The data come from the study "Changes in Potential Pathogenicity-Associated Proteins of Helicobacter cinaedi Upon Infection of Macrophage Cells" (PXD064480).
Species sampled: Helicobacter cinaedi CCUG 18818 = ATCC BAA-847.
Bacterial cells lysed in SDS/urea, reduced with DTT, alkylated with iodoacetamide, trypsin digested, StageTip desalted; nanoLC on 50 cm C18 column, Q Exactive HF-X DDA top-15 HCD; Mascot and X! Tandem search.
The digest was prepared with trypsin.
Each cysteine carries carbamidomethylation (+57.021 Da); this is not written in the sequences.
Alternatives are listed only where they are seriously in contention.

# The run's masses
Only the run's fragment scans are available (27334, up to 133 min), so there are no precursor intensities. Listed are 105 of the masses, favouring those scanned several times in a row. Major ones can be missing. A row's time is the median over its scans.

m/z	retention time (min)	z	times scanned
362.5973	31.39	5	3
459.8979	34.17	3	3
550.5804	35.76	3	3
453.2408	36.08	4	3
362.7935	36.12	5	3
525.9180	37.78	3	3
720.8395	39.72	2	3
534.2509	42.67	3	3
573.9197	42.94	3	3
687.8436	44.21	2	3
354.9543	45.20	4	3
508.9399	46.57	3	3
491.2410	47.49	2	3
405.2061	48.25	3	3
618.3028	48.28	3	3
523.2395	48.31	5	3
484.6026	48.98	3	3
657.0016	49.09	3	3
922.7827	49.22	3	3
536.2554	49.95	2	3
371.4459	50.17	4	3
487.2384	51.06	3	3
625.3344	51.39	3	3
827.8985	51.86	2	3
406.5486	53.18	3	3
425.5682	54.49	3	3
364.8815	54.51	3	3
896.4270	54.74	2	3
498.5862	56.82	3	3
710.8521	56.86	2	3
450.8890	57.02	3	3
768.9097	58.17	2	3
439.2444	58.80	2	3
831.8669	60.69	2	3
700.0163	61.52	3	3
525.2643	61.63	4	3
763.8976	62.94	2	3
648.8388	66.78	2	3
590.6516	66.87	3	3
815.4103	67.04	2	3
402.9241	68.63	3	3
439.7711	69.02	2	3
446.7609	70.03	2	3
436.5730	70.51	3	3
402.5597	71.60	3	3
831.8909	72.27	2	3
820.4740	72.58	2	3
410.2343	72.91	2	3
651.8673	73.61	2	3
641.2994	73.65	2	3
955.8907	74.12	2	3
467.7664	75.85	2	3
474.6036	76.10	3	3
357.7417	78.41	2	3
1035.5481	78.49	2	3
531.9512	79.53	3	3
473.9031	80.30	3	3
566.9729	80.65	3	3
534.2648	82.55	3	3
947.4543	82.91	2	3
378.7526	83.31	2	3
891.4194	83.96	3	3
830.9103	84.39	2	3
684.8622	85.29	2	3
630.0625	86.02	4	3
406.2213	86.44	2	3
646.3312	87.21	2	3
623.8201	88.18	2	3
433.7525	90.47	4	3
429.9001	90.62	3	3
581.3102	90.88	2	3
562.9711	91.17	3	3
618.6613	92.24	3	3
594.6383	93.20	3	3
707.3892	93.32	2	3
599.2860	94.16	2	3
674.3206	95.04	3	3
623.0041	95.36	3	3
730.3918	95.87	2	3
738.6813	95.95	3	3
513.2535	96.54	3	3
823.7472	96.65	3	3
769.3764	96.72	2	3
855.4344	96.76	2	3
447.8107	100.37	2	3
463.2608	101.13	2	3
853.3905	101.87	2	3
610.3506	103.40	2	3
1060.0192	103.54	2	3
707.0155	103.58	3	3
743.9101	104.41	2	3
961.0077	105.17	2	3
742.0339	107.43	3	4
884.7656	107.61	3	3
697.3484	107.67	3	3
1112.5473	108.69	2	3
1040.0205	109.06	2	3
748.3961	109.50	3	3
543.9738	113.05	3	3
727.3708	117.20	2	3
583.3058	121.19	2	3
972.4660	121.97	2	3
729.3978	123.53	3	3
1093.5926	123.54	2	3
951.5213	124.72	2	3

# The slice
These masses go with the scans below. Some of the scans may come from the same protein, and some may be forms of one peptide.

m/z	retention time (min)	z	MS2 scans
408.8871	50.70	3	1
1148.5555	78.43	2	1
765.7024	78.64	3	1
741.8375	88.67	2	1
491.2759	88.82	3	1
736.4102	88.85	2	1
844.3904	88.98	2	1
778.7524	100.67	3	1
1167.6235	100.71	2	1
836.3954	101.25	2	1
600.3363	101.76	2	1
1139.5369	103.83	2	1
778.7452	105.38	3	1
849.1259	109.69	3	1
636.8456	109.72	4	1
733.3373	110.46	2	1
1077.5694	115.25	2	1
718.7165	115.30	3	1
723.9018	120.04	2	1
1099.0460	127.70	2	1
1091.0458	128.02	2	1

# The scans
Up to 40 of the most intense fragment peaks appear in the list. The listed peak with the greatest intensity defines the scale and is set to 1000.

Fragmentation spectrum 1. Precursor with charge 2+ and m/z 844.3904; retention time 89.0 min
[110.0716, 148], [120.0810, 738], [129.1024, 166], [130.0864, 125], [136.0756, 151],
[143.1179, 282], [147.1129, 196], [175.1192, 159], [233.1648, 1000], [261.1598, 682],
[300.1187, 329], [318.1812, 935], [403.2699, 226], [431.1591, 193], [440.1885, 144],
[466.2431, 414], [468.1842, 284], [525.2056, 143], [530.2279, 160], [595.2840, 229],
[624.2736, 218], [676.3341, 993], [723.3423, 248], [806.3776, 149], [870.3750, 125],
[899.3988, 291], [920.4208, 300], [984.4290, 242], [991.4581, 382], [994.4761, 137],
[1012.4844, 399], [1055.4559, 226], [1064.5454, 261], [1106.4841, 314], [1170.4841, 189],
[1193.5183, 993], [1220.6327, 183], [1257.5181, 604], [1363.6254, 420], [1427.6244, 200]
Candidate sequences:
* FLGISDANM[Oxidation]QEGSFR, probability 0.99
From: Aspartyl/glutamyl-tRNA(Asn/Gln) amidotransferase subunit B (HCBAA847_1920, A0AAI8MP35)
Explained peaks:
- 175.1192: y1
- 466.2431: y4
- 595.2840: y5
- 723.3423: y6
- 870.3750: y7
- 984.4290: y8
- 1055.4559: y9
- 1170.4841: y10
- 1257.5181: y11
- 1427.6244: y13
- 261.1598: b2
- 318.1812: b3
- 806.3776: y7-CH4SO
- 920.4208: y8-CH4SO
- 991.4581: y9-CH4SO
- 1106.4841: y10-CH4SO
- 1193.5183: y11-CH4SO
- 1363.6254: y13-CH4SO
- 233.1648: a2
- 120.0810: F immonium

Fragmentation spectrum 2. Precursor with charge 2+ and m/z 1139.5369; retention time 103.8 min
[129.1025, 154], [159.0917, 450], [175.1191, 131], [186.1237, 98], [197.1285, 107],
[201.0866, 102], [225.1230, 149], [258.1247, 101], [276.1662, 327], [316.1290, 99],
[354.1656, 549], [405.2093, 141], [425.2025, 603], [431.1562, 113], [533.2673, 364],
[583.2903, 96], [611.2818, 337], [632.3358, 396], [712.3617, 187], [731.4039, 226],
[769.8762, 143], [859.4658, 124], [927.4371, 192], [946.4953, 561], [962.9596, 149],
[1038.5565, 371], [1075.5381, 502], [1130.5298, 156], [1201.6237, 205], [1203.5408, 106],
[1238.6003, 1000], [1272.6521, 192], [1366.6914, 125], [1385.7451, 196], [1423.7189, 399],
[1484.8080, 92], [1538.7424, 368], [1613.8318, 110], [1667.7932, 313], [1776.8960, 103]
Candidate sequences:
* [Gln->pyro-Glu]-QIEAWEDGKYESQVVQETR, probability 0.99
From: Aspartyl/glutamyl-tRNA(Asn/Gln) amidotransferase subunit B (HCBAA847_1920, A0AAI8MP35)
Explained peaks:
- 175.1191: y1
- 276.1662: y2
- 405.2093: y3
- 533.2673: y4
- 632.3358: y5
- 731.4039: y6
- 859.4658: y7
- 946.4953: y8
- 1075.5381: y9
- 1238.6003: y10
- 1366.6914: y11
- 1423.7189: y12
- 712.3617: y12^2
- 1538.7424: y13
- 769.8762: y13^2
- 1667.7932: y14
- 927.4371: y15^2
- 962.9596: y16^2
- 225.1230: b2
- 354.1656: b3
- 425.2025: b4
- 611.2818: b5
- 1203.5408: b10
- 197.1285: a2
- 583.2903: a5
- 1130.5298: prec-H2O^2
- 186.1237: int. GK
- 201.0866: int. EA
- 258.1247: int. AW
- 316.1290: int. WE
- 431.1562: int. WED
- 159.0917: W immonium
Looks chimeric with: CITKYEVLAYPELGPEAVAR, 2+, precursor 1140.09. Ions: y10 1038.5565, y11 1201.6237, y12 1272.6521, y13 1385.7451, y14 1484.8080

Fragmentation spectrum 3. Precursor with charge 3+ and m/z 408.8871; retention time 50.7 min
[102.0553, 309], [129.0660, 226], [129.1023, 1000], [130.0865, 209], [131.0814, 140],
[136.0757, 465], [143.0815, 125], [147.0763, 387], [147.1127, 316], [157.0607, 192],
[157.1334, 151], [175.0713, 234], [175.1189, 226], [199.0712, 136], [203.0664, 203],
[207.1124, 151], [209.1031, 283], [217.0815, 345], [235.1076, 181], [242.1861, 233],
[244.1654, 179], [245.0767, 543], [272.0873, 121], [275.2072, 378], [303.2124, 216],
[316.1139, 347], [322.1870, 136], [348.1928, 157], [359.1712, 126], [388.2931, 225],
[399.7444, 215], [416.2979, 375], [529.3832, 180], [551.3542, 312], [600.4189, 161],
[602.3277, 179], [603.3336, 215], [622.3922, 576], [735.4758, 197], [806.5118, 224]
Candidate sequences:
* SSDEAIAYLKK, probability 0.99
From: Aspartyl/glutamyl-tRNA(Asn/Gln) amidotransferase subunit B (HCBAA847_1920, A0AAI8MP35)
Explained peaks:
- 147.1127: y1
- 275.2072: y2
- 388.2931: y3
- 551.3542: y4
- 622.3922: y5
- 735.4758: y6
- 806.5118: y7
- 175.0713: b2
- 129.1023: y1-H2O
- 130.0865: y1-NH3
- 157.0607: b2-H2O
- 272.0873: b3-H2O
- 147.0763: a2
- 316.1139: int. DEA
- 348.1928: int. IAY
- 102.0553: E immonium
- 136.0757: Y immonium

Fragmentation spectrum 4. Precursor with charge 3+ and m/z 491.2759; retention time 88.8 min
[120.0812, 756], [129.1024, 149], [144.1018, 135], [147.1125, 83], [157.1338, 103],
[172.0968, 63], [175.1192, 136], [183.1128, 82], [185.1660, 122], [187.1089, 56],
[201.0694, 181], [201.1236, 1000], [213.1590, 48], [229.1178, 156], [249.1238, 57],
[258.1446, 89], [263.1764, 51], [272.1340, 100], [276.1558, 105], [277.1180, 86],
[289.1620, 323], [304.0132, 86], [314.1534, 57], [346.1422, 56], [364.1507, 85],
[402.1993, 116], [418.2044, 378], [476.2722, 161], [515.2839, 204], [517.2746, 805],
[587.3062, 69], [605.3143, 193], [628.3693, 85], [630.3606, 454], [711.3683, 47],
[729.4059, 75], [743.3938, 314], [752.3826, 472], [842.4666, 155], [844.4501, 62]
Candidate sequences:
* SGKEILDVLVENR, probability 0.99
From: Aspartyl/glutamyl-tRNA(Asn/Gln) amidotransferase subunit B (HCBAA847_1920, A0AAI8MP35)
Explained peaks:
- 175.1192: y1
- 289.1620: y2
- 418.2044: y3
- 517.2746: y4
- 630.3606: y5
- 844.4501: y7
- 402.1993: b4
- 515.2839: b5
- 258.1446: b5^2
- 628.3693: b6
- 743.3938: b7
- 842.4666: b8
- 272.1340: y2-NH3
- 185.1660: int. VL-CO
- 201.1236: int. LD-CO
- 213.1590: int. VL
- 229.1178: int. LD

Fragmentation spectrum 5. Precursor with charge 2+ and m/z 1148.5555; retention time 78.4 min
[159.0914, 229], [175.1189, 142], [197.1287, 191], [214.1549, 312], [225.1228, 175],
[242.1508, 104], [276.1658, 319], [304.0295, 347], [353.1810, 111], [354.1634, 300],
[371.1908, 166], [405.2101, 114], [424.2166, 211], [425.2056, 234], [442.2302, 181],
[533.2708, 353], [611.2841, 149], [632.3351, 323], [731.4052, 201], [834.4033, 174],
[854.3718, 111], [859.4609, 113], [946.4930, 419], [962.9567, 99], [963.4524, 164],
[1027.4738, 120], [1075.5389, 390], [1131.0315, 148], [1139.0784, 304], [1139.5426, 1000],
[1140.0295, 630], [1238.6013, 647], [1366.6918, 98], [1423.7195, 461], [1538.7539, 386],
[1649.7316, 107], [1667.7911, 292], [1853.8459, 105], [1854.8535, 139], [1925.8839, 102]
Candidate sequences:
* QIEAWEDGKYESQVVQETR via the M+1 peak, probability 0.99
From: Aspartyl/glutamyl-tRNA(Asn/Gln) amidotransferase subunit B (HCBAA847_1920, A0AAI8MP35)
Explained peaks:
- 175.1189: y1
- 276.1658: y2
- 405.2101: y3
- 533.2708: y4
- 632.3351: y5
- 731.4052: y6
- 859.4609: y7
- 946.4930: y8
- 1075.5389: y9
- 1238.6013: y10
- 1366.6918: y11
- 1423.7195: y12
- 1538.7539: y13
- 1667.7911: y14
- 834.4033: y14^2
- 1853.8459: y15
- 962.9567: y16^2
- 1027.4738: y17^2
- 242.1508: b2
- 371.1908: b3
- 442.2302: b4
- 225.1228: b2-NH3
- 353.1810: b3-H2O
- 354.1634: b3-NH3
- 424.2166: b4-H2O
- 425.2056: b4-NH3
- 611.2841: b5-NH3
- 854.3718: b7-H2O
- 214.1549: a2
- 1139.5426: prec-NH3^2
- 159.0914: W immonium
- 963.4524: y16^2 isotope
- 1854.8535: y15 isotope

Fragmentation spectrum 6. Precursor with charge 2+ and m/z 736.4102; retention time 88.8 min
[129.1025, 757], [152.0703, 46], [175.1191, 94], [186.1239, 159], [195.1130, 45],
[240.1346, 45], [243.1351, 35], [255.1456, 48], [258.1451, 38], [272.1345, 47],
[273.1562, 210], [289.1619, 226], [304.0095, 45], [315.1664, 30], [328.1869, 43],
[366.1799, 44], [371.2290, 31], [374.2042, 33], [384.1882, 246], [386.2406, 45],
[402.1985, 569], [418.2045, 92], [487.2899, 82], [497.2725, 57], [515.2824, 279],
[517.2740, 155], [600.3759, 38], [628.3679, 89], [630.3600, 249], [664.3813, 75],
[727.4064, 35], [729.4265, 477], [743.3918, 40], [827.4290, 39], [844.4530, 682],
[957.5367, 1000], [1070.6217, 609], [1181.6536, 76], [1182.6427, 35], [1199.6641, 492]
Same neutral mass as scan 4, at another charge and at about the same time. Shared peaks include that scan's b6, b7, y1, y2, y3, y4, y5 and y7.
Candidate sequences:
* SGKEILDVLVENR, probability 0.99
From: Aspartyl/glutamyl-tRNA(Asn/Gln) amidotransferase subunit B (HCBAA847_1920, A0AAI8MP35)
Explained peaks:
- 175.1191: y1
- 289.1619: y2
- 418.2045: y3
- 517.2740: y4
- 630.3600: y5
- 729.4265: y6
- 844.4530: y7
- 957.5367: y8
- 1070.6217: y9
- 1199.6641: y10
- 664.3813: y11^2
- 273.1562: b3
- 402.1985: b4
- 515.2824: b5
- 628.3679: b6
- 743.3918: b7
- 272.1345: y2-NH3
- 827.4290: y7-NH3
- 1181.6536: y10-H2O
- 1182.6427: y10-NH3
- 255.1456: b3-H2O
- 384.1882: b4-H2O
- 497.2725: b5-H2O
- 374.2042: a4
- 487.2899: a5
- 600.3759: a6
- 727.4064: prec-H2O^2
- 186.1239: int. GK
- 240.1346: int. KE-H2O
- 243.1351: int. EI
- 258.1451: int. KE
- 315.1664: int. GKE
- 328.1869: int. LDV
- 371.2290: int. KEI

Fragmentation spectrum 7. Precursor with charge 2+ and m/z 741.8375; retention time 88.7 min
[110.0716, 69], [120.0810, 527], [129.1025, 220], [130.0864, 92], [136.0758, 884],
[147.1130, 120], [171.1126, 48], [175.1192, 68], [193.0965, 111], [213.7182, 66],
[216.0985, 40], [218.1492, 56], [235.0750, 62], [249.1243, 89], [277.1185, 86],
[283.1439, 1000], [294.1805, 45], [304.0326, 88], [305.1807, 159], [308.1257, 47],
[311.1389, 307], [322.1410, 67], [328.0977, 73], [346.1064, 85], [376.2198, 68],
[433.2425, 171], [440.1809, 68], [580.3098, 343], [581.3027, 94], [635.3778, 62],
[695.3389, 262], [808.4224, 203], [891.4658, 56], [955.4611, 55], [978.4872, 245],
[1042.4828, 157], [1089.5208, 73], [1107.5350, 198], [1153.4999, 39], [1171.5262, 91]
Candidate sequences:
* YFESM[Oxidation]LDFGASAK via the M+1 peak, probability 0.99
From: Aspartyl/glutamyl-tRNA(Asn/Gln) amidotransferase subunit B (HCBAA847_1920, A0AAI8MP35)
Explained peaks:
- 147.1130: y1
- 218.1492: y2
- 305.1807: y3
- 376.2198: y4
- 433.2425: y5
- 580.3098: y6
- 695.3389: y7
- 808.4224: y8
- 955.4611: y9
- 1042.4828: y10
- 1171.5262: y11
- 311.1389: b2
- 440.1809: b3
- 129.1025: y1-H2O
- 130.0864: y1-NH3
- 978.4872: y10-CH4SO
- 1107.5350: y11-CH4SO
- 1153.4999: y11-H2O
- 283.1439: a2
- 216.0985: int. GAS
- 235.0750: int. SM[Oxidation]
- 249.1243: int. FE-CO
- 277.1185: int. FE
- 120.0810: F immonium
- 136.0758: Y immonium

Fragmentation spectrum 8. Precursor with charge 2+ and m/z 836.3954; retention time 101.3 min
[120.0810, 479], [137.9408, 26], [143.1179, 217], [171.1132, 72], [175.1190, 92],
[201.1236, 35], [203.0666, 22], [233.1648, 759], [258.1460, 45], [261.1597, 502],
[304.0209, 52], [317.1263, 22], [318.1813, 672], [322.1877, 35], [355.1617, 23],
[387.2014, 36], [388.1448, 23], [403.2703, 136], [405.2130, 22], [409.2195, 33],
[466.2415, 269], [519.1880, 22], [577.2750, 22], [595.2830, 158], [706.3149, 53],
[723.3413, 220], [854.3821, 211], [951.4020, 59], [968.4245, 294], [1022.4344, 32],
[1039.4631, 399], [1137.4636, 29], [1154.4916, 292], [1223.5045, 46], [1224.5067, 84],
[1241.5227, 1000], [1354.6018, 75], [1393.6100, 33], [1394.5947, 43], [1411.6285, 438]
Against scan 1, the neutral mass is about 15.99 Da lighter. The peaks in common include scan 1's b2, b3, y1, y4, y5 and y6. Shifted by that mass: scan 1's y7 to 854.3821, y8 to 968.4245, y9 to 1039.4631, y10 to 1154.4916, y11 to 1241.5227.
Candidate sequences:
* FLGISDANMQEGSFR, probability 0.99
From: Aspartyl/glutamyl-tRNA(Asn/Gln) amidotransferase subunit B (HCBAA847_1920, A0AAI8MP35)
Explained peaks:
- 175.1190: y1
- 322.1877: y2
- 409.2195: y3
- 466.2415: y4
- 595.2830: y5
- 723.3413: y6
- 854.3821: y7
- 968.4245: y8
- 1039.4631: y9
- 1154.4916: y10
- 1241.5227: y11
- 1354.6018: y12
- 1411.6285: y13
- 706.3149: y13^2
- 261.1597: b2
- 318.1813: b3
- 577.2750: y5-H2O
- 951.4020: y8-NH3
- 1022.4344: y9-NH3
- 1137.4636: y10-NH3
- 1223.5045: y11-H2O
- 1393.6100: y13-H2O
- 1394.5947: y13-NH3
- 233.1648: a2
- 143.1179: int. LG-CO
- 171.1132: int. LG
- 201.1236: int. IS
- 203.0666: int. SD
- 258.1460: int. GIS
- 317.1263: int. ANM
- 388.1448: int. SDAN
- 120.0810: F immonium

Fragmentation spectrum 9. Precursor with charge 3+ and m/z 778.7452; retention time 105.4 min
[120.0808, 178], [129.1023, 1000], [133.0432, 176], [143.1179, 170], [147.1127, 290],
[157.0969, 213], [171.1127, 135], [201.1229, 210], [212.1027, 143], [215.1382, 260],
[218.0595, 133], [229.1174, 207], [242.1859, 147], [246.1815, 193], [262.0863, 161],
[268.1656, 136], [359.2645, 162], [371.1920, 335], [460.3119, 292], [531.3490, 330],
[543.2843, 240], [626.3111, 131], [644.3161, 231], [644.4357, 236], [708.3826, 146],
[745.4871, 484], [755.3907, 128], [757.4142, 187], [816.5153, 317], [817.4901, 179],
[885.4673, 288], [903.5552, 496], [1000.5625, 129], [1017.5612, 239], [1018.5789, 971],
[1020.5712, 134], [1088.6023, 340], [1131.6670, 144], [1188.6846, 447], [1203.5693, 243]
Candidate sequences:
* LKGEN[Deamidated]TLQTCGIDSATLATLVK, probability 0.95
From: Aspartyl/glutamyl-tRNA(Asn/Gln) amidotransferase subunit B (HCBAA847_1920, A0AAI8MP35)
Explained peaks:
- 147.1127: y1
- 246.1815: y2
- 359.2645: y3
- 460.3119: y4
- 531.3490: y5
- 644.4357: y6
- 745.4871: y7
- 816.5153: y8
- 903.5552: y9
- 1018.5789: y10
- 1131.6670: y11
- 1188.6846: y12
- 242.1859: b2
- 543.2843: b5
- 644.3161: b6
- 757.4142: b7
- 885.4673: b8
- 1203.5693: b11
- 129.1023: y1-H2O
- 1000.5625: y10-H2O
- 626.3111: b6-H2O
- 143.1179: int. GI-CO
- 171.1127: int. GI
- 201.1229: int. ID-CO
- 215.1382: int. TL
- 218.0595: int. CG
- 229.1174: int. ID
- 262.0863: int. TC
- 133.0432: C(cam) immonium

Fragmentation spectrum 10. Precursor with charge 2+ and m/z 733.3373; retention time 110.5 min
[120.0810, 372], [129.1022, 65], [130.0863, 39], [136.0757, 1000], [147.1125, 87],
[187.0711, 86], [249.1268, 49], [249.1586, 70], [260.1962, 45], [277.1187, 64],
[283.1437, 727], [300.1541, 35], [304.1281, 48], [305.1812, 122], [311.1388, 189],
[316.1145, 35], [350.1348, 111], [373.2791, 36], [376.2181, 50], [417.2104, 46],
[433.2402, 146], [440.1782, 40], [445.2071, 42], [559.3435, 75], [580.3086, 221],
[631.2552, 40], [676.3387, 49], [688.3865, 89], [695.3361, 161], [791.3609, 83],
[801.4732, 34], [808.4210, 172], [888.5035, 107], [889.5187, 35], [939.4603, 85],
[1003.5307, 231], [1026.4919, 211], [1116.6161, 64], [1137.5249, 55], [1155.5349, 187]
Candidate sequences:
* YFESMLDFGASAK, probability 0.99
From: Aspartyl/glutamyl-tRNA(Asn/Gln) amidotransferase subunit B (HCBAA847_1920, A0AAI8MP35)
Explained peaks:
- 147.1125: y1
- 305.1812: y3
- 376.2181: y4
- 433.2402: y5
- 580.3086: y6
- 695.3361: y7
- 808.4210: y8
- 939.4603: y9
- 1026.4919: y10
- 1155.5349: y11
- 311.1388: b2
- 440.1782: b3
- 129.1022: y1-H2O
- 130.0863: y1-NH3
- 1137.5249: y11-H2O
- 283.1437: a2
- 277.1187: int. FE
- 120.0810: F immonium
- 136.0757: Y immonium
Looks chimeric with: EGYIDSIEGEIIK, 2+, precursor 733.37. Ions: b2 187.0711, y2 260.1962, b3 350.1348, y3 373.2791, y5 559.3435, y6 688.3865, y7 801.4732, y8 888.5035, y9 1003.5307, y10 1116.6161

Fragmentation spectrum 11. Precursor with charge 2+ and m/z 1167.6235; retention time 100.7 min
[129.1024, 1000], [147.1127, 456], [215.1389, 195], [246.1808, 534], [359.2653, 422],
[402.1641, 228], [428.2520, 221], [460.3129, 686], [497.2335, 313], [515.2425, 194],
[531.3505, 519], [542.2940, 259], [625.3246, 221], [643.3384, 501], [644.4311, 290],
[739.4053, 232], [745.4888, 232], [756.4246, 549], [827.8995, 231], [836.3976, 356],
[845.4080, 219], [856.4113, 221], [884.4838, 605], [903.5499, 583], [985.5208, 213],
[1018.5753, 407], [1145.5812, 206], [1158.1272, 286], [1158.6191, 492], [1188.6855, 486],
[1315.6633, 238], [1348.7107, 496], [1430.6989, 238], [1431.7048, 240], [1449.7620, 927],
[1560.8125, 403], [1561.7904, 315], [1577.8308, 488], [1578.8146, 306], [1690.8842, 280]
Candidate sequences:
* LKGENTLQTCGIDSATLATLVK via the M+1 peak, probability 0.99
From: Aspartyl/glutamyl-tRNA(Asn/Gln) amidotransferase subunit B (HCBAA847_1920, A0AAI8MP35)
Explained peaks:
- 147.1127: y1
- 246.1808: y2
- 359.2653: y3
- 460.3129: y4
- 531.3505: y5
- 644.4311: y6
- 745.4888: y7
- 903.5499: y9
- 1018.5753: y10
- 1188.6855: y12
- 1348.7107: y13
- 1449.7620: y14
- 1577.8308: y15
- 1690.8842: y16
- 428.2520: b4
- 542.2940: b5
- 643.3384: b6
- 756.4246: b7
- 884.4838: b8
- 985.5208: b9
- 1315.6633: b12
- 1430.6989: b13
- 845.4080: b16^2
- 129.1024: y1-H2O
- 1560.8125: y15-NH3
- 625.3246: b6-H2O
- 739.4053: b7-NH3
- 836.3976: b16-H2O^2
- 1158.1272: prec-H2O^2
- 1158.6191: prec-NH3^2
- 215.1389: int. TL
- 402.1641: int. GENT
- 1431.7048: b13 isotope

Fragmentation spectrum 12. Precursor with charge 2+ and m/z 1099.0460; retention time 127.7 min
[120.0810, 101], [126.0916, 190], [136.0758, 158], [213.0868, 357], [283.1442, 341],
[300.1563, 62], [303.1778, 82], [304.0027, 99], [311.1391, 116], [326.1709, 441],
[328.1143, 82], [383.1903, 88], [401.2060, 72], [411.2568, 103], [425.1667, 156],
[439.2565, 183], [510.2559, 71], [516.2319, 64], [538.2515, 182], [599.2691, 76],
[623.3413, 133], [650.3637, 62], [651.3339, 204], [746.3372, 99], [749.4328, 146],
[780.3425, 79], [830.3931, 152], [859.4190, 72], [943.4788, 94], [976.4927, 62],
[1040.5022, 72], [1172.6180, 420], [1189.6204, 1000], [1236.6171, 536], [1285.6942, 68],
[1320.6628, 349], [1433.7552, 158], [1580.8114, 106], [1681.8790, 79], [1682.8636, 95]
Candidate sequences:
* YFPDPDLLPVFIDEELM[Oxidation]K, probability 0.60
From: Aspartyl/glutamyl-tRNA(Asn/Gln) amidotransferase subunit B (HCBAA847_1920, A0AAI8MP35), if the peptide is right
Explained peaks:
- 780.3425: y6
- 1040.5022: y8
- 1236.6171: y10
- 311.1391: b2
- 976.4927: y8-CH4SO
- 1172.6180: y10-CH4SO
- 283.1442: a2
- 326.1709: int. PDL
- 328.1143: int. DPD
- 425.1667: int. PDPD
- 439.2565: int. PDLL
- 538.2515: int. PDPDL
- 651.3339: int. PDPDLL
- 120.0810: F immonium
- 136.0758: Y immonium

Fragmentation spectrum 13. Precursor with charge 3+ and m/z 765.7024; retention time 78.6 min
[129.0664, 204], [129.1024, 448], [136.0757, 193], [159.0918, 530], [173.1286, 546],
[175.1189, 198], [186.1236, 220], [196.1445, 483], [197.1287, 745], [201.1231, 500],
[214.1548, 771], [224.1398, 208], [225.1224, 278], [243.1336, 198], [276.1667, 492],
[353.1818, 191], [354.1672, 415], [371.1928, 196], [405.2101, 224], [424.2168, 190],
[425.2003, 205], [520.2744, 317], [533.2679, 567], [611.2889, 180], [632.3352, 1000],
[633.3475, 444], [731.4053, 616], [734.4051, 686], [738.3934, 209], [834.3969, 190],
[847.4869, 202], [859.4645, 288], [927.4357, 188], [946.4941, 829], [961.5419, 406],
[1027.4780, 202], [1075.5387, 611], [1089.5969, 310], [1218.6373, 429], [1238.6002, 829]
Compared with scan 2, the neutral mass is about 17.03 Da heavier. The peaks in common include scan 2's y4, y5, y6, y7, y8, y9, y10 and y15^2. Moved by the same mass: scan 2's b3 to 371.1928.
Candidate sequences:
* QIEAWEDGKYESQVVQETR, probability 0.99
From: Aspartyl/glutamyl-tRNA(Asn/Gln) amidotransferase subunit B (HCBAA847_1920, A0AAI8MP35)
Explained peaks:
- 175.1189: y1
- 276.1667: y2
- 405.2101: y3
- 533.2679: y4
- 632.3352: y5
- 731.4053: y6
- 859.4645: y7
- 946.4941: y8
- 1075.5387: y9
- 1238.6002: y10
- 834.3969: y14^2
- 927.4357: y15^2
- 1027.4780: y17^2
- 371.1928: b3
- 224.1398: b2-H2O
- 225.1224: b2-NH3
- 353.1818: b3-H2O
- 354.1672: b3-NH3
- 424.2168: b4-H2O
- 425.2003: b4-NH3
- 611.2889: b5-NH3
- 214.1548: a2
- 186.1236: int. GK
- 243.1336: int. IE
- 136.0757: Y immonium
- 159.0918: W immonium

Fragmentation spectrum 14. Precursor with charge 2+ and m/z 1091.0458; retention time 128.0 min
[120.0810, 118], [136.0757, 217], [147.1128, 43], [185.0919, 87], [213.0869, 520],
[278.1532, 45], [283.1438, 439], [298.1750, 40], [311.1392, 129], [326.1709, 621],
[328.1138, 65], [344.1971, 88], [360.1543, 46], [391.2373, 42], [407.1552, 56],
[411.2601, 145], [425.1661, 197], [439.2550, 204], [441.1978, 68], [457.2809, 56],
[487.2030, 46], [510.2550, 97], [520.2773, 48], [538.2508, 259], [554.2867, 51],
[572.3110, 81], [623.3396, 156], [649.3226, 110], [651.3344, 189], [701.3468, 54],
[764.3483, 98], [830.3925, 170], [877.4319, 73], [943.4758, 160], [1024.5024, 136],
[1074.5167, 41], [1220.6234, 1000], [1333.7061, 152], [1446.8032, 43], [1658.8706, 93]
Candidate sequences:
* YFPDPDLLPVFIDEELMK, probability 0.99
From: Aspartyl/glutamyl-tRNA(Asn/Gln) amidotransferase subunit B (HCBAA847_1920, A0AAI8MP35)
Explained peaks:
- 147.1128: y1
- 278.1532: y2
- 391.2373: y3
- 520.2773: y4
- 649.3226: y5
- 764.3483: y6
- 877.4319: y7
- 1024.5024: y8
- 1220.6234: y10
- 1333.7061: y11
- 1446.8032: y12
- 1658.8706: y14
- 311.1392: b2
- 283.1438: a2
- 185.0919: int. PD-CO
- 213.0869: int. PD
- 326.1709: int. PDL
- 328.1138: int. DPD
- 344.1971: int. PVF
- 360.1543: int. FPD
- 425.1661: int. PDPD
- 439.2550: int. PDLL
- 441.1978: int. DPDL
- 457.2809: int. LPVF
- 487.2030: int. IDEE
- 538.2508: int. PDPDL
- 572.3110: int. PVFID
- 651.3344: int. PDPDLL
- 701.3468: int. PVFIDE
- 120.0810: F immonium
- 136.0757: Y immonium

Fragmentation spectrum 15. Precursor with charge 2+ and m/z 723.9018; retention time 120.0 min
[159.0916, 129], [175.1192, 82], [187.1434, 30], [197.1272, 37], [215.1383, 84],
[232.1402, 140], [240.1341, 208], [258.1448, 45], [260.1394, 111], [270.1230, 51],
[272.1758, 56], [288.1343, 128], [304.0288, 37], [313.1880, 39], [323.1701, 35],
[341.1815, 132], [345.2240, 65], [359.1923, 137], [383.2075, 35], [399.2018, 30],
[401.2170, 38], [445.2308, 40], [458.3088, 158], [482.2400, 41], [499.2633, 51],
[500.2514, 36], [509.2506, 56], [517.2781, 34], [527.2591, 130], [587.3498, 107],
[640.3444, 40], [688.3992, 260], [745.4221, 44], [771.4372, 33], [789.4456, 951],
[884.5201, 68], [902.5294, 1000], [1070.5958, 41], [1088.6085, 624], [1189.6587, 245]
Candidate sequences:
* GSLTWLTTELLGR, probability 0.99
From: Aspartyl/glutamyl-tRNA(Asn/Gln) amidotransferase subunit B (HCBAA847_1920, A0AAI8MP35)
Explained peaks:
- 175.1192: y1
- 232.1402: y2
- 345.2240: y3
- 458.3088: y4
- 587.3498: y5
- 688.3992: y6
- 789.4456: y7
- 902.5294: y8
- 1088.6085: y9
- 1189.6587: y10
- 258.1448: b3
- 359.1923: b4
- 771.4372: y7-H2O
- 884.5201: y8-H2O
- 1070.5958: y9-H2O
- 240.1341: b3-H2O
- 341.1815: b4-H2O
- 527.2591: b5-H2O
- 640.3444: b6-H2O
- 187.1434: int. LT-CO
- 197.1272: int. LT-H2O
- 215.1383: int. LT
- 260.1394: int. TW-CO
- 270.1230: int. TW-H2O
- 288.1343: int. TW
- 383.2075: int. LTW-H2O
- 401.2170: int. LTW
- 445.2308: int. LTTE
- 159.0916: W immonium

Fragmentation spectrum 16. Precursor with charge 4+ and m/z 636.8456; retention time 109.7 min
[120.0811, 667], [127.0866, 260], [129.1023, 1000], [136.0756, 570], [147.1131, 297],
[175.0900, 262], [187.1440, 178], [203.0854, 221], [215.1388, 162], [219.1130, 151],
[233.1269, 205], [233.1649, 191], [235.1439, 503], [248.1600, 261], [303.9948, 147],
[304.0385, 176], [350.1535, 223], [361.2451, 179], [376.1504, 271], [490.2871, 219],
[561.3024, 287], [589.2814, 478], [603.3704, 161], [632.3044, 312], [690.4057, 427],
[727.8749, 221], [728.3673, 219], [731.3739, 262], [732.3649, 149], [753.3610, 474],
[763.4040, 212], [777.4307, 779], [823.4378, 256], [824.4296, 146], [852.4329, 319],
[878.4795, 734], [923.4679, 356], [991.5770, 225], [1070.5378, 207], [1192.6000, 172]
Candidate sequences:
* YVKDFGIKPYDAGVLTSSLELTK, probability 0.99
From: Aspartyl/glutamyl-tRNA(Asn/Gln) amidotransferase subunit B (HCBAA847_1920, A0AAI8MP35)
Explained peaks:
- 147.1131: y1
- 248.1600: y2
- 361.2451: y3
- 490.2871: y4
- 603.3704: y5
- 690.4057: y6
- 777.4307: y7
- 878.4795: y8
- 991.5770: y9
- 823.4378: b7
- 727.8749: b13^2
- 129.1023: y1-H2O
- 235.1439: a2
- 187.1440: int. LT-CO
- 215.1388: int. LT
- 376.1504: int. PYD
- 120.0811: F immonium
- 136.0756: Y immonium

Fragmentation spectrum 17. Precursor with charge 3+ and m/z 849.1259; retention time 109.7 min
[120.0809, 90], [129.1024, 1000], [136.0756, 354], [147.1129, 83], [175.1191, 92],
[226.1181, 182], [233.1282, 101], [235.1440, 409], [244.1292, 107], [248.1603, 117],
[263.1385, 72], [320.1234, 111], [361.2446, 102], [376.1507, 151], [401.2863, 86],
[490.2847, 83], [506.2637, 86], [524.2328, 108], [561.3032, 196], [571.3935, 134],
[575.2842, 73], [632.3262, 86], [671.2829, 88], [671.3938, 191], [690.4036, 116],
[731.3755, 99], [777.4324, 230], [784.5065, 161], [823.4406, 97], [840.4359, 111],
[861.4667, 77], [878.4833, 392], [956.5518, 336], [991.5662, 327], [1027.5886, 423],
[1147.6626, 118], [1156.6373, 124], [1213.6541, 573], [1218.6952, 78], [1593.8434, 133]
Candidate sequences:
* YVKDFGIKPYDAGVLTSSLELTK via the M+1 peak, probability 0.99
From: Aspartyl/glutamyl-tRNA(Asn/Gln) amidotransferase subunit B (HCBAA847_1920, A0AAI8MP35)
Explained peaks:
- 147.1129: y1
- 248.1603: y2
- 361.2446: y3
- 490.2847: y4
- 690.4036: y6
- 777.4324: y7
- 878.4833: y8
- 991.5662: y9
- 1147.6626: y11
- 1218.6952: y12
- 1593.8434: y15
- 861.4667: y16^2
- 263.1385: b2
- 506.2637: b4
- 823.4406: b7
- 129.1024: y1-H2O
- 235.1440: a2
- 320.1234: int. DFG
- 376.1507: int. PYD
- 120.0809: F immonium
- 136.0756: Y immonium

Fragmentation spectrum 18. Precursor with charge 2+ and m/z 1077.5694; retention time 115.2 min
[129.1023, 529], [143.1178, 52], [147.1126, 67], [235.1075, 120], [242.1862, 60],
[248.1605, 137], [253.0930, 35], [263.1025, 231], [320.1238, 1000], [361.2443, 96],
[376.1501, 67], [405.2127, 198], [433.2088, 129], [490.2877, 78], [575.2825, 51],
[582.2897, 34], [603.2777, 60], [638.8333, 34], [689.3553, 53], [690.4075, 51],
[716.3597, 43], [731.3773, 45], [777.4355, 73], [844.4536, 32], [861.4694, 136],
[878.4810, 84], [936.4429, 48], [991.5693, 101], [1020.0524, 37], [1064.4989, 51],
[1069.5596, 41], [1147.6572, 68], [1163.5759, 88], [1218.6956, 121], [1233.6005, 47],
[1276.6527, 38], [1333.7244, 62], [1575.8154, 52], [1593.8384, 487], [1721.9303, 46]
Against scan 16, this peptide measures about 390.23 Da lighter. Shared peaks include that scan's y1, y2, y3, y4, y6, y7, y8 and y9. Shifted by that mass: that scan's b7 to 433.2088 (b4 here).
Candidate sequences:
* DFGIKPYDAGVLTSSLELTK, probability 0.99
From: Aspartyl/glutamyl-tRNA(Asn/Gln) amidotransferase subunit B (HCBAA847_1920, A0AAI8MP35)
Explained peaks:
- 147.1126: y1
- 248.1605: y2
- 361.2443: y3
- 490.2877: y4
- 690.4075: y6
- 777.4355: y7
- 878.4810: y8
- 991.5693: y9
- 1147.6572: y11
- 1218.6956: y12
- 1333.7244: y13
- 1593.8384: y15
- 1721.9303: y16
- 861.4694: y16^2
- 1020.0524: y19^2
- 263.1025: b2
- 320.1238: b3
- 433.2088: b4
- 936.4429: b8
- 1064.4989: b10
- 1163.5759: b11
- 582.2897: b11^2
- 1276.6527: b12
- 638.8333: b12^2
- 689.3553: b13^2
- 129.1023: y1-H2O
- 1575.8154: y15-H2O
- 235.1075: a2
- 405.2127: a4
- 242.1862: int. IK
- 376.1501: int. PYD
- 603.2777: int. PYDAGV

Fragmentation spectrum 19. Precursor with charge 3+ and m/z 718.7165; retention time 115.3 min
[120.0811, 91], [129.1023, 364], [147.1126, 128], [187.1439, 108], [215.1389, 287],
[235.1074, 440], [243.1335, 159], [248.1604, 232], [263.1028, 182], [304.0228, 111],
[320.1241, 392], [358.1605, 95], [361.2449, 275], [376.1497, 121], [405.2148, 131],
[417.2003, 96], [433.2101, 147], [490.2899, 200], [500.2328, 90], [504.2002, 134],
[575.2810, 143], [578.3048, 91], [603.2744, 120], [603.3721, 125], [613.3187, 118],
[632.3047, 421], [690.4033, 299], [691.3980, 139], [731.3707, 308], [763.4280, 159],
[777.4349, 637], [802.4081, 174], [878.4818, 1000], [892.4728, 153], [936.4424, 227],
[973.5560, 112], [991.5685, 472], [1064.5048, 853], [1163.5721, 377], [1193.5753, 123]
Same neutral mass as scan 18, in a different charge state and at about the same time. The peaks in common include that scan's y1, y2, y3, y4, y6, y7, y8 and y9.
Candidate sequences:
* DFGIKPYDAGVLTSSLELTK, probability 0.99
From: Aspartyl/glutamyl-tRNA(Asn/Gln) amidotransferase subunit B (HCBAA847_1920, A0AAI8MP35)
Explained peaks:
- 147.1126: y1
- 248.1604: y2
- 361.2449: y3
- 490.2899: y4
- 603.3721: y5
- 690.4033: y6
- 777.4349: y7
- 878.4818: y8
- 991.5685: y9
- 263.1028: b2
- 320.1241: b3
- 433.2101: b4
- 936.4424: b8
- 1064.5048: b10
- 1163.5721: b11
- 129.1023: y1-H2O
- 973.5560: y9-H2O
- 235.1074: a2
- 405.2148: a4
- 187.1439: int. LT-CO
- 215.1389: int. LT
- 243.1335: int. LE
- 376.1497: int. PYD
- 417.2003: int. SSLE
- 603.2744: int. PYDAGV
- 120.0811: F immonium

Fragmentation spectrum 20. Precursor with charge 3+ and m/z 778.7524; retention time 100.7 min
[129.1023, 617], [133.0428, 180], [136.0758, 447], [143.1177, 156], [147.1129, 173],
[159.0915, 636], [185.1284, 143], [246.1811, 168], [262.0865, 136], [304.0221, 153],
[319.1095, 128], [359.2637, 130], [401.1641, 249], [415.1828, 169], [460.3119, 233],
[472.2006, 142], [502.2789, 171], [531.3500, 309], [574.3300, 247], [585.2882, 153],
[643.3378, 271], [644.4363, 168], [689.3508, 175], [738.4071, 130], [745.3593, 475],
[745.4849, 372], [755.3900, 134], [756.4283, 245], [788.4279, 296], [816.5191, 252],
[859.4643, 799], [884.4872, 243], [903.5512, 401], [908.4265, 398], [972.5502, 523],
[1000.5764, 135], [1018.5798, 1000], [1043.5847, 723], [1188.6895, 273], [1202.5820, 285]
Candidate sequences:
* LKGENTLQTCGIDSATLATLVK via the M+1 peak, probability 0.99
From: Aspartyl/glutamyl-tRNA(Asn/Gln) amidotransferase subunit B (HCBAA847_1920, A0AAI8MP35)
Explained peaks:
- 147.1129: y1
- 246.1811: y2
- 359.2637: y3
- 460.3119: y4
- 531.3500: y5
- 644.4363: y6
- 745.4849: y7
- 816.5191: y8
- 903.5512: y9
- 1018.5798: y10
- 1188.6895: y12
- 643.3378: b6
- 756.4283: b7
- 884.4872: b8
- 1202.5820: b11
- 129.1023: y1-H2O
- 1000.5764: y10-H2O
- 738.4071: b7-H2O
- 319.1095: int. TCG
- 133.0428: C(cam) immonium

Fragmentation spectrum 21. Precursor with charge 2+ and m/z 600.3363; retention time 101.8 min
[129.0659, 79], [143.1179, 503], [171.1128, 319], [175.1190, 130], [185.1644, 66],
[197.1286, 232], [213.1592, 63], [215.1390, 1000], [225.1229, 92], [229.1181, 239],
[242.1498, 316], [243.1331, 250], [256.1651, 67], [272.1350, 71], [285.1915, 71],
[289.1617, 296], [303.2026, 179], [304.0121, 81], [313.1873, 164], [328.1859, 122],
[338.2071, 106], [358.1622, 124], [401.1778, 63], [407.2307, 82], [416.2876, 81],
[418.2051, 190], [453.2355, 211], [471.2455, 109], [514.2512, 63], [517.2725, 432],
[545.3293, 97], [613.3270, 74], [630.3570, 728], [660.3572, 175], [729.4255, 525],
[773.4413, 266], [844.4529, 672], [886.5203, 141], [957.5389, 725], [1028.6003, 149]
Against scan 6, the neutral mass is about 272.15 Da lighter. Recurring here: scan 6's y1, y2, y3, y4, y5, y6, y7 and y8. Shifted by that mass: that scan's b5 to 243.1331 (b2 here), b7 to 471.2455 (b4 here).
Candidate sequences:
* EILDVLVENR, probability 0.99
From: Aspartyl/glutamyl-tRNA(Asn/Gln) amidotransferase subunit B (HCBAA847_1920, A0AAI8MP35)
Explained peaks:
- 175.1190: y1
- 289.1617: y2
- 418.2051: y3
- 517.2725: y4
- 630.3570: y5
- 729.4255: y6
- 844.4529: y7
- 957.5389: y8
- 243.1331: b2
- 471.2455: b4
- 272.1350: y2-NH3
- 401.1778: y3-NH3
- 613.3270: y5-NH3
- 225.1229: b2-H2O
- 338.2071: b3-H2O
- 453.2355: b4-H2O
- 215.1390: a2
- 185.1644: int. VL-CO
- 213.1592: int. VL
- 229.1181: int. LD
- 328.1859: int. LDV

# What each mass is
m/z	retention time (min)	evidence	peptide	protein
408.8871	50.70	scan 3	SSDEAIAYLKK	Aspartyl/glutamyl-tRNA(Asn/Gln) amidotransferase subunit B (A0AAI8MP35)
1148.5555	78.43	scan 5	QIEAWEDGKYESQVVQETR via the M+1 peak	Aspartyl/glutamyl-tRNA(Asn/Gln) amidotransferase subunit B (A0AAI8MP35)
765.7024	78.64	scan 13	QIEAWEDGKYESQVVQETR	Aspartyl/glutamyl-tRNA(Asn/Gln) amidotransferase subunit B (A0AAI8MP35)
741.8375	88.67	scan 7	YFESM[Oxidation]LDFGASAK via the M+1 peak	Aspartyl/glutamyl-tRNA(Asn/Gln) amidotransferase subunit B (A0AAI8MP35)
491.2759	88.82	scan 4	SGKEILDVLVENR	Aspartyl/glutamyl-tRNA(Asn/Gln) amidotransferase subunit B (A0AAI8MP35)
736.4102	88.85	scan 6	SGKEILDVLVENR	Aspartyl/glutamyl-tRNA(Asn/Gln) amidotransferase subunit B (A0AAI8MP35)
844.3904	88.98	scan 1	FLGISDANM[Oxidation]QEGSFR	Aspartyl/glutamyl-tRNA(Asn/Gln) amidotransferase subunit B (A0AAI8MP35)
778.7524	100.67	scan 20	LKGENTLQTCGIDSATLATLVK via the M+1 peak	Aspartyl/glutamyl-tRNA(Asn/Gln) amidotransferase subunit B (A0AAI8MP35)
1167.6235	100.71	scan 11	LKGENTLQTCGIDSATLATLVK via the M+1 peak	Aspartyl/glutamyl-tRNA(Asn/Gln) amidotransferase subunit B (A0AAI8MP35)
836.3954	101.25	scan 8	FLGISDANMQEGSFR	Aspartyl/glutamyl-tRNA(Asn/Gln) amidotransferase subunit B (A0AAI8MP35)
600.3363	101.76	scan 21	EILDVLVENR	Aspartyl/glutamyl-tRNA(Asn/Gln) amidotransferase subunit B (A0AAI8MP35)
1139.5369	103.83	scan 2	[Gln->pyro-Glu]-QIEAWEDGKYESQVVQETR	Aspartyl/glutamyl-tRNA(Asn/Gln) amidotransferase subunit B (A0AAI8MP35)
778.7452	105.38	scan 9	LKGEN[Deamidated]TLQTCGIDSATLATLVK	Aspartyl/glutamyl-tRNA(Asn/Gln) amidotransferase subunit B (A0AAI8MP35)
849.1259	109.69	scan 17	YVKDFGIKPYDAGVLTSSLELTK via the M+1 peak	Aspartyl/glutamyl-tRNA(Asn/Gln) amidotransferase subunit B (A0AAI8MP35)
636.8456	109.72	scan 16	YVKDFGIKPYDAGVLTSSLELTK	Aspartyl/glutamyl-tRNA(Asn/Gln) amidotransferase subunit B (A0AAI8MP35)
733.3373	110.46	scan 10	YFESMLDFGASAK	Aspartyl/glutamyl-tRNA(Asn/Gln) amidotransferase subunit B (A0AAI8MP35)
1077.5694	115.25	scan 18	DFGIKPYDAGVLTSSLELTK	Aspartyl/glutamyl-tRNA(Asn/Gln) amidotransferase subunit B (A0AAI8MP35)
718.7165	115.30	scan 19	DFGIKPYDAGVLTSSLELTK	Aspartyl/glutamyl-tRNA(Asn/Gln) amidotransferase subunit B (A0AAI8MP35)
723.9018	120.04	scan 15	GSLTWLTTELLGR	Aspartyl/glutamyl-tRNA(Asn/Gln) amidotransferase subunit B (A0AAI8MP35)
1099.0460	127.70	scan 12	YFPDPDLLPVFIDEELM[Oxidation]K (uncertain)	Aspartyl/glutamyl-tRNA(Asn/Gln) amidotransferase subunit B (A0AAI8MP35), if the peptide is right
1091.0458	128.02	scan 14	YFPDPDLLPVFIDEELMK	Aspartyl/glutamyl-tRNA(Asn/Gln) amidotransferase subunit B (A0AAI8MP35)

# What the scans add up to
- Scans 1, 2, 3, 4, 5, 6, 7, 8, 9, 10, 11, 13, 14, 15, 16, 17, 18, 19, 20 and 21: 11 peptides of Aspartyl/glutamyl-tRNA(Asn/Gln) amidotransferase subunit B (HCBAA847_1920, A0AAI8MP35). These scans cover residues 21-31, 38-52, 93-111, 134-151, 167-237 and 248-260 of its 336 residues. Scan 12 may belong here too.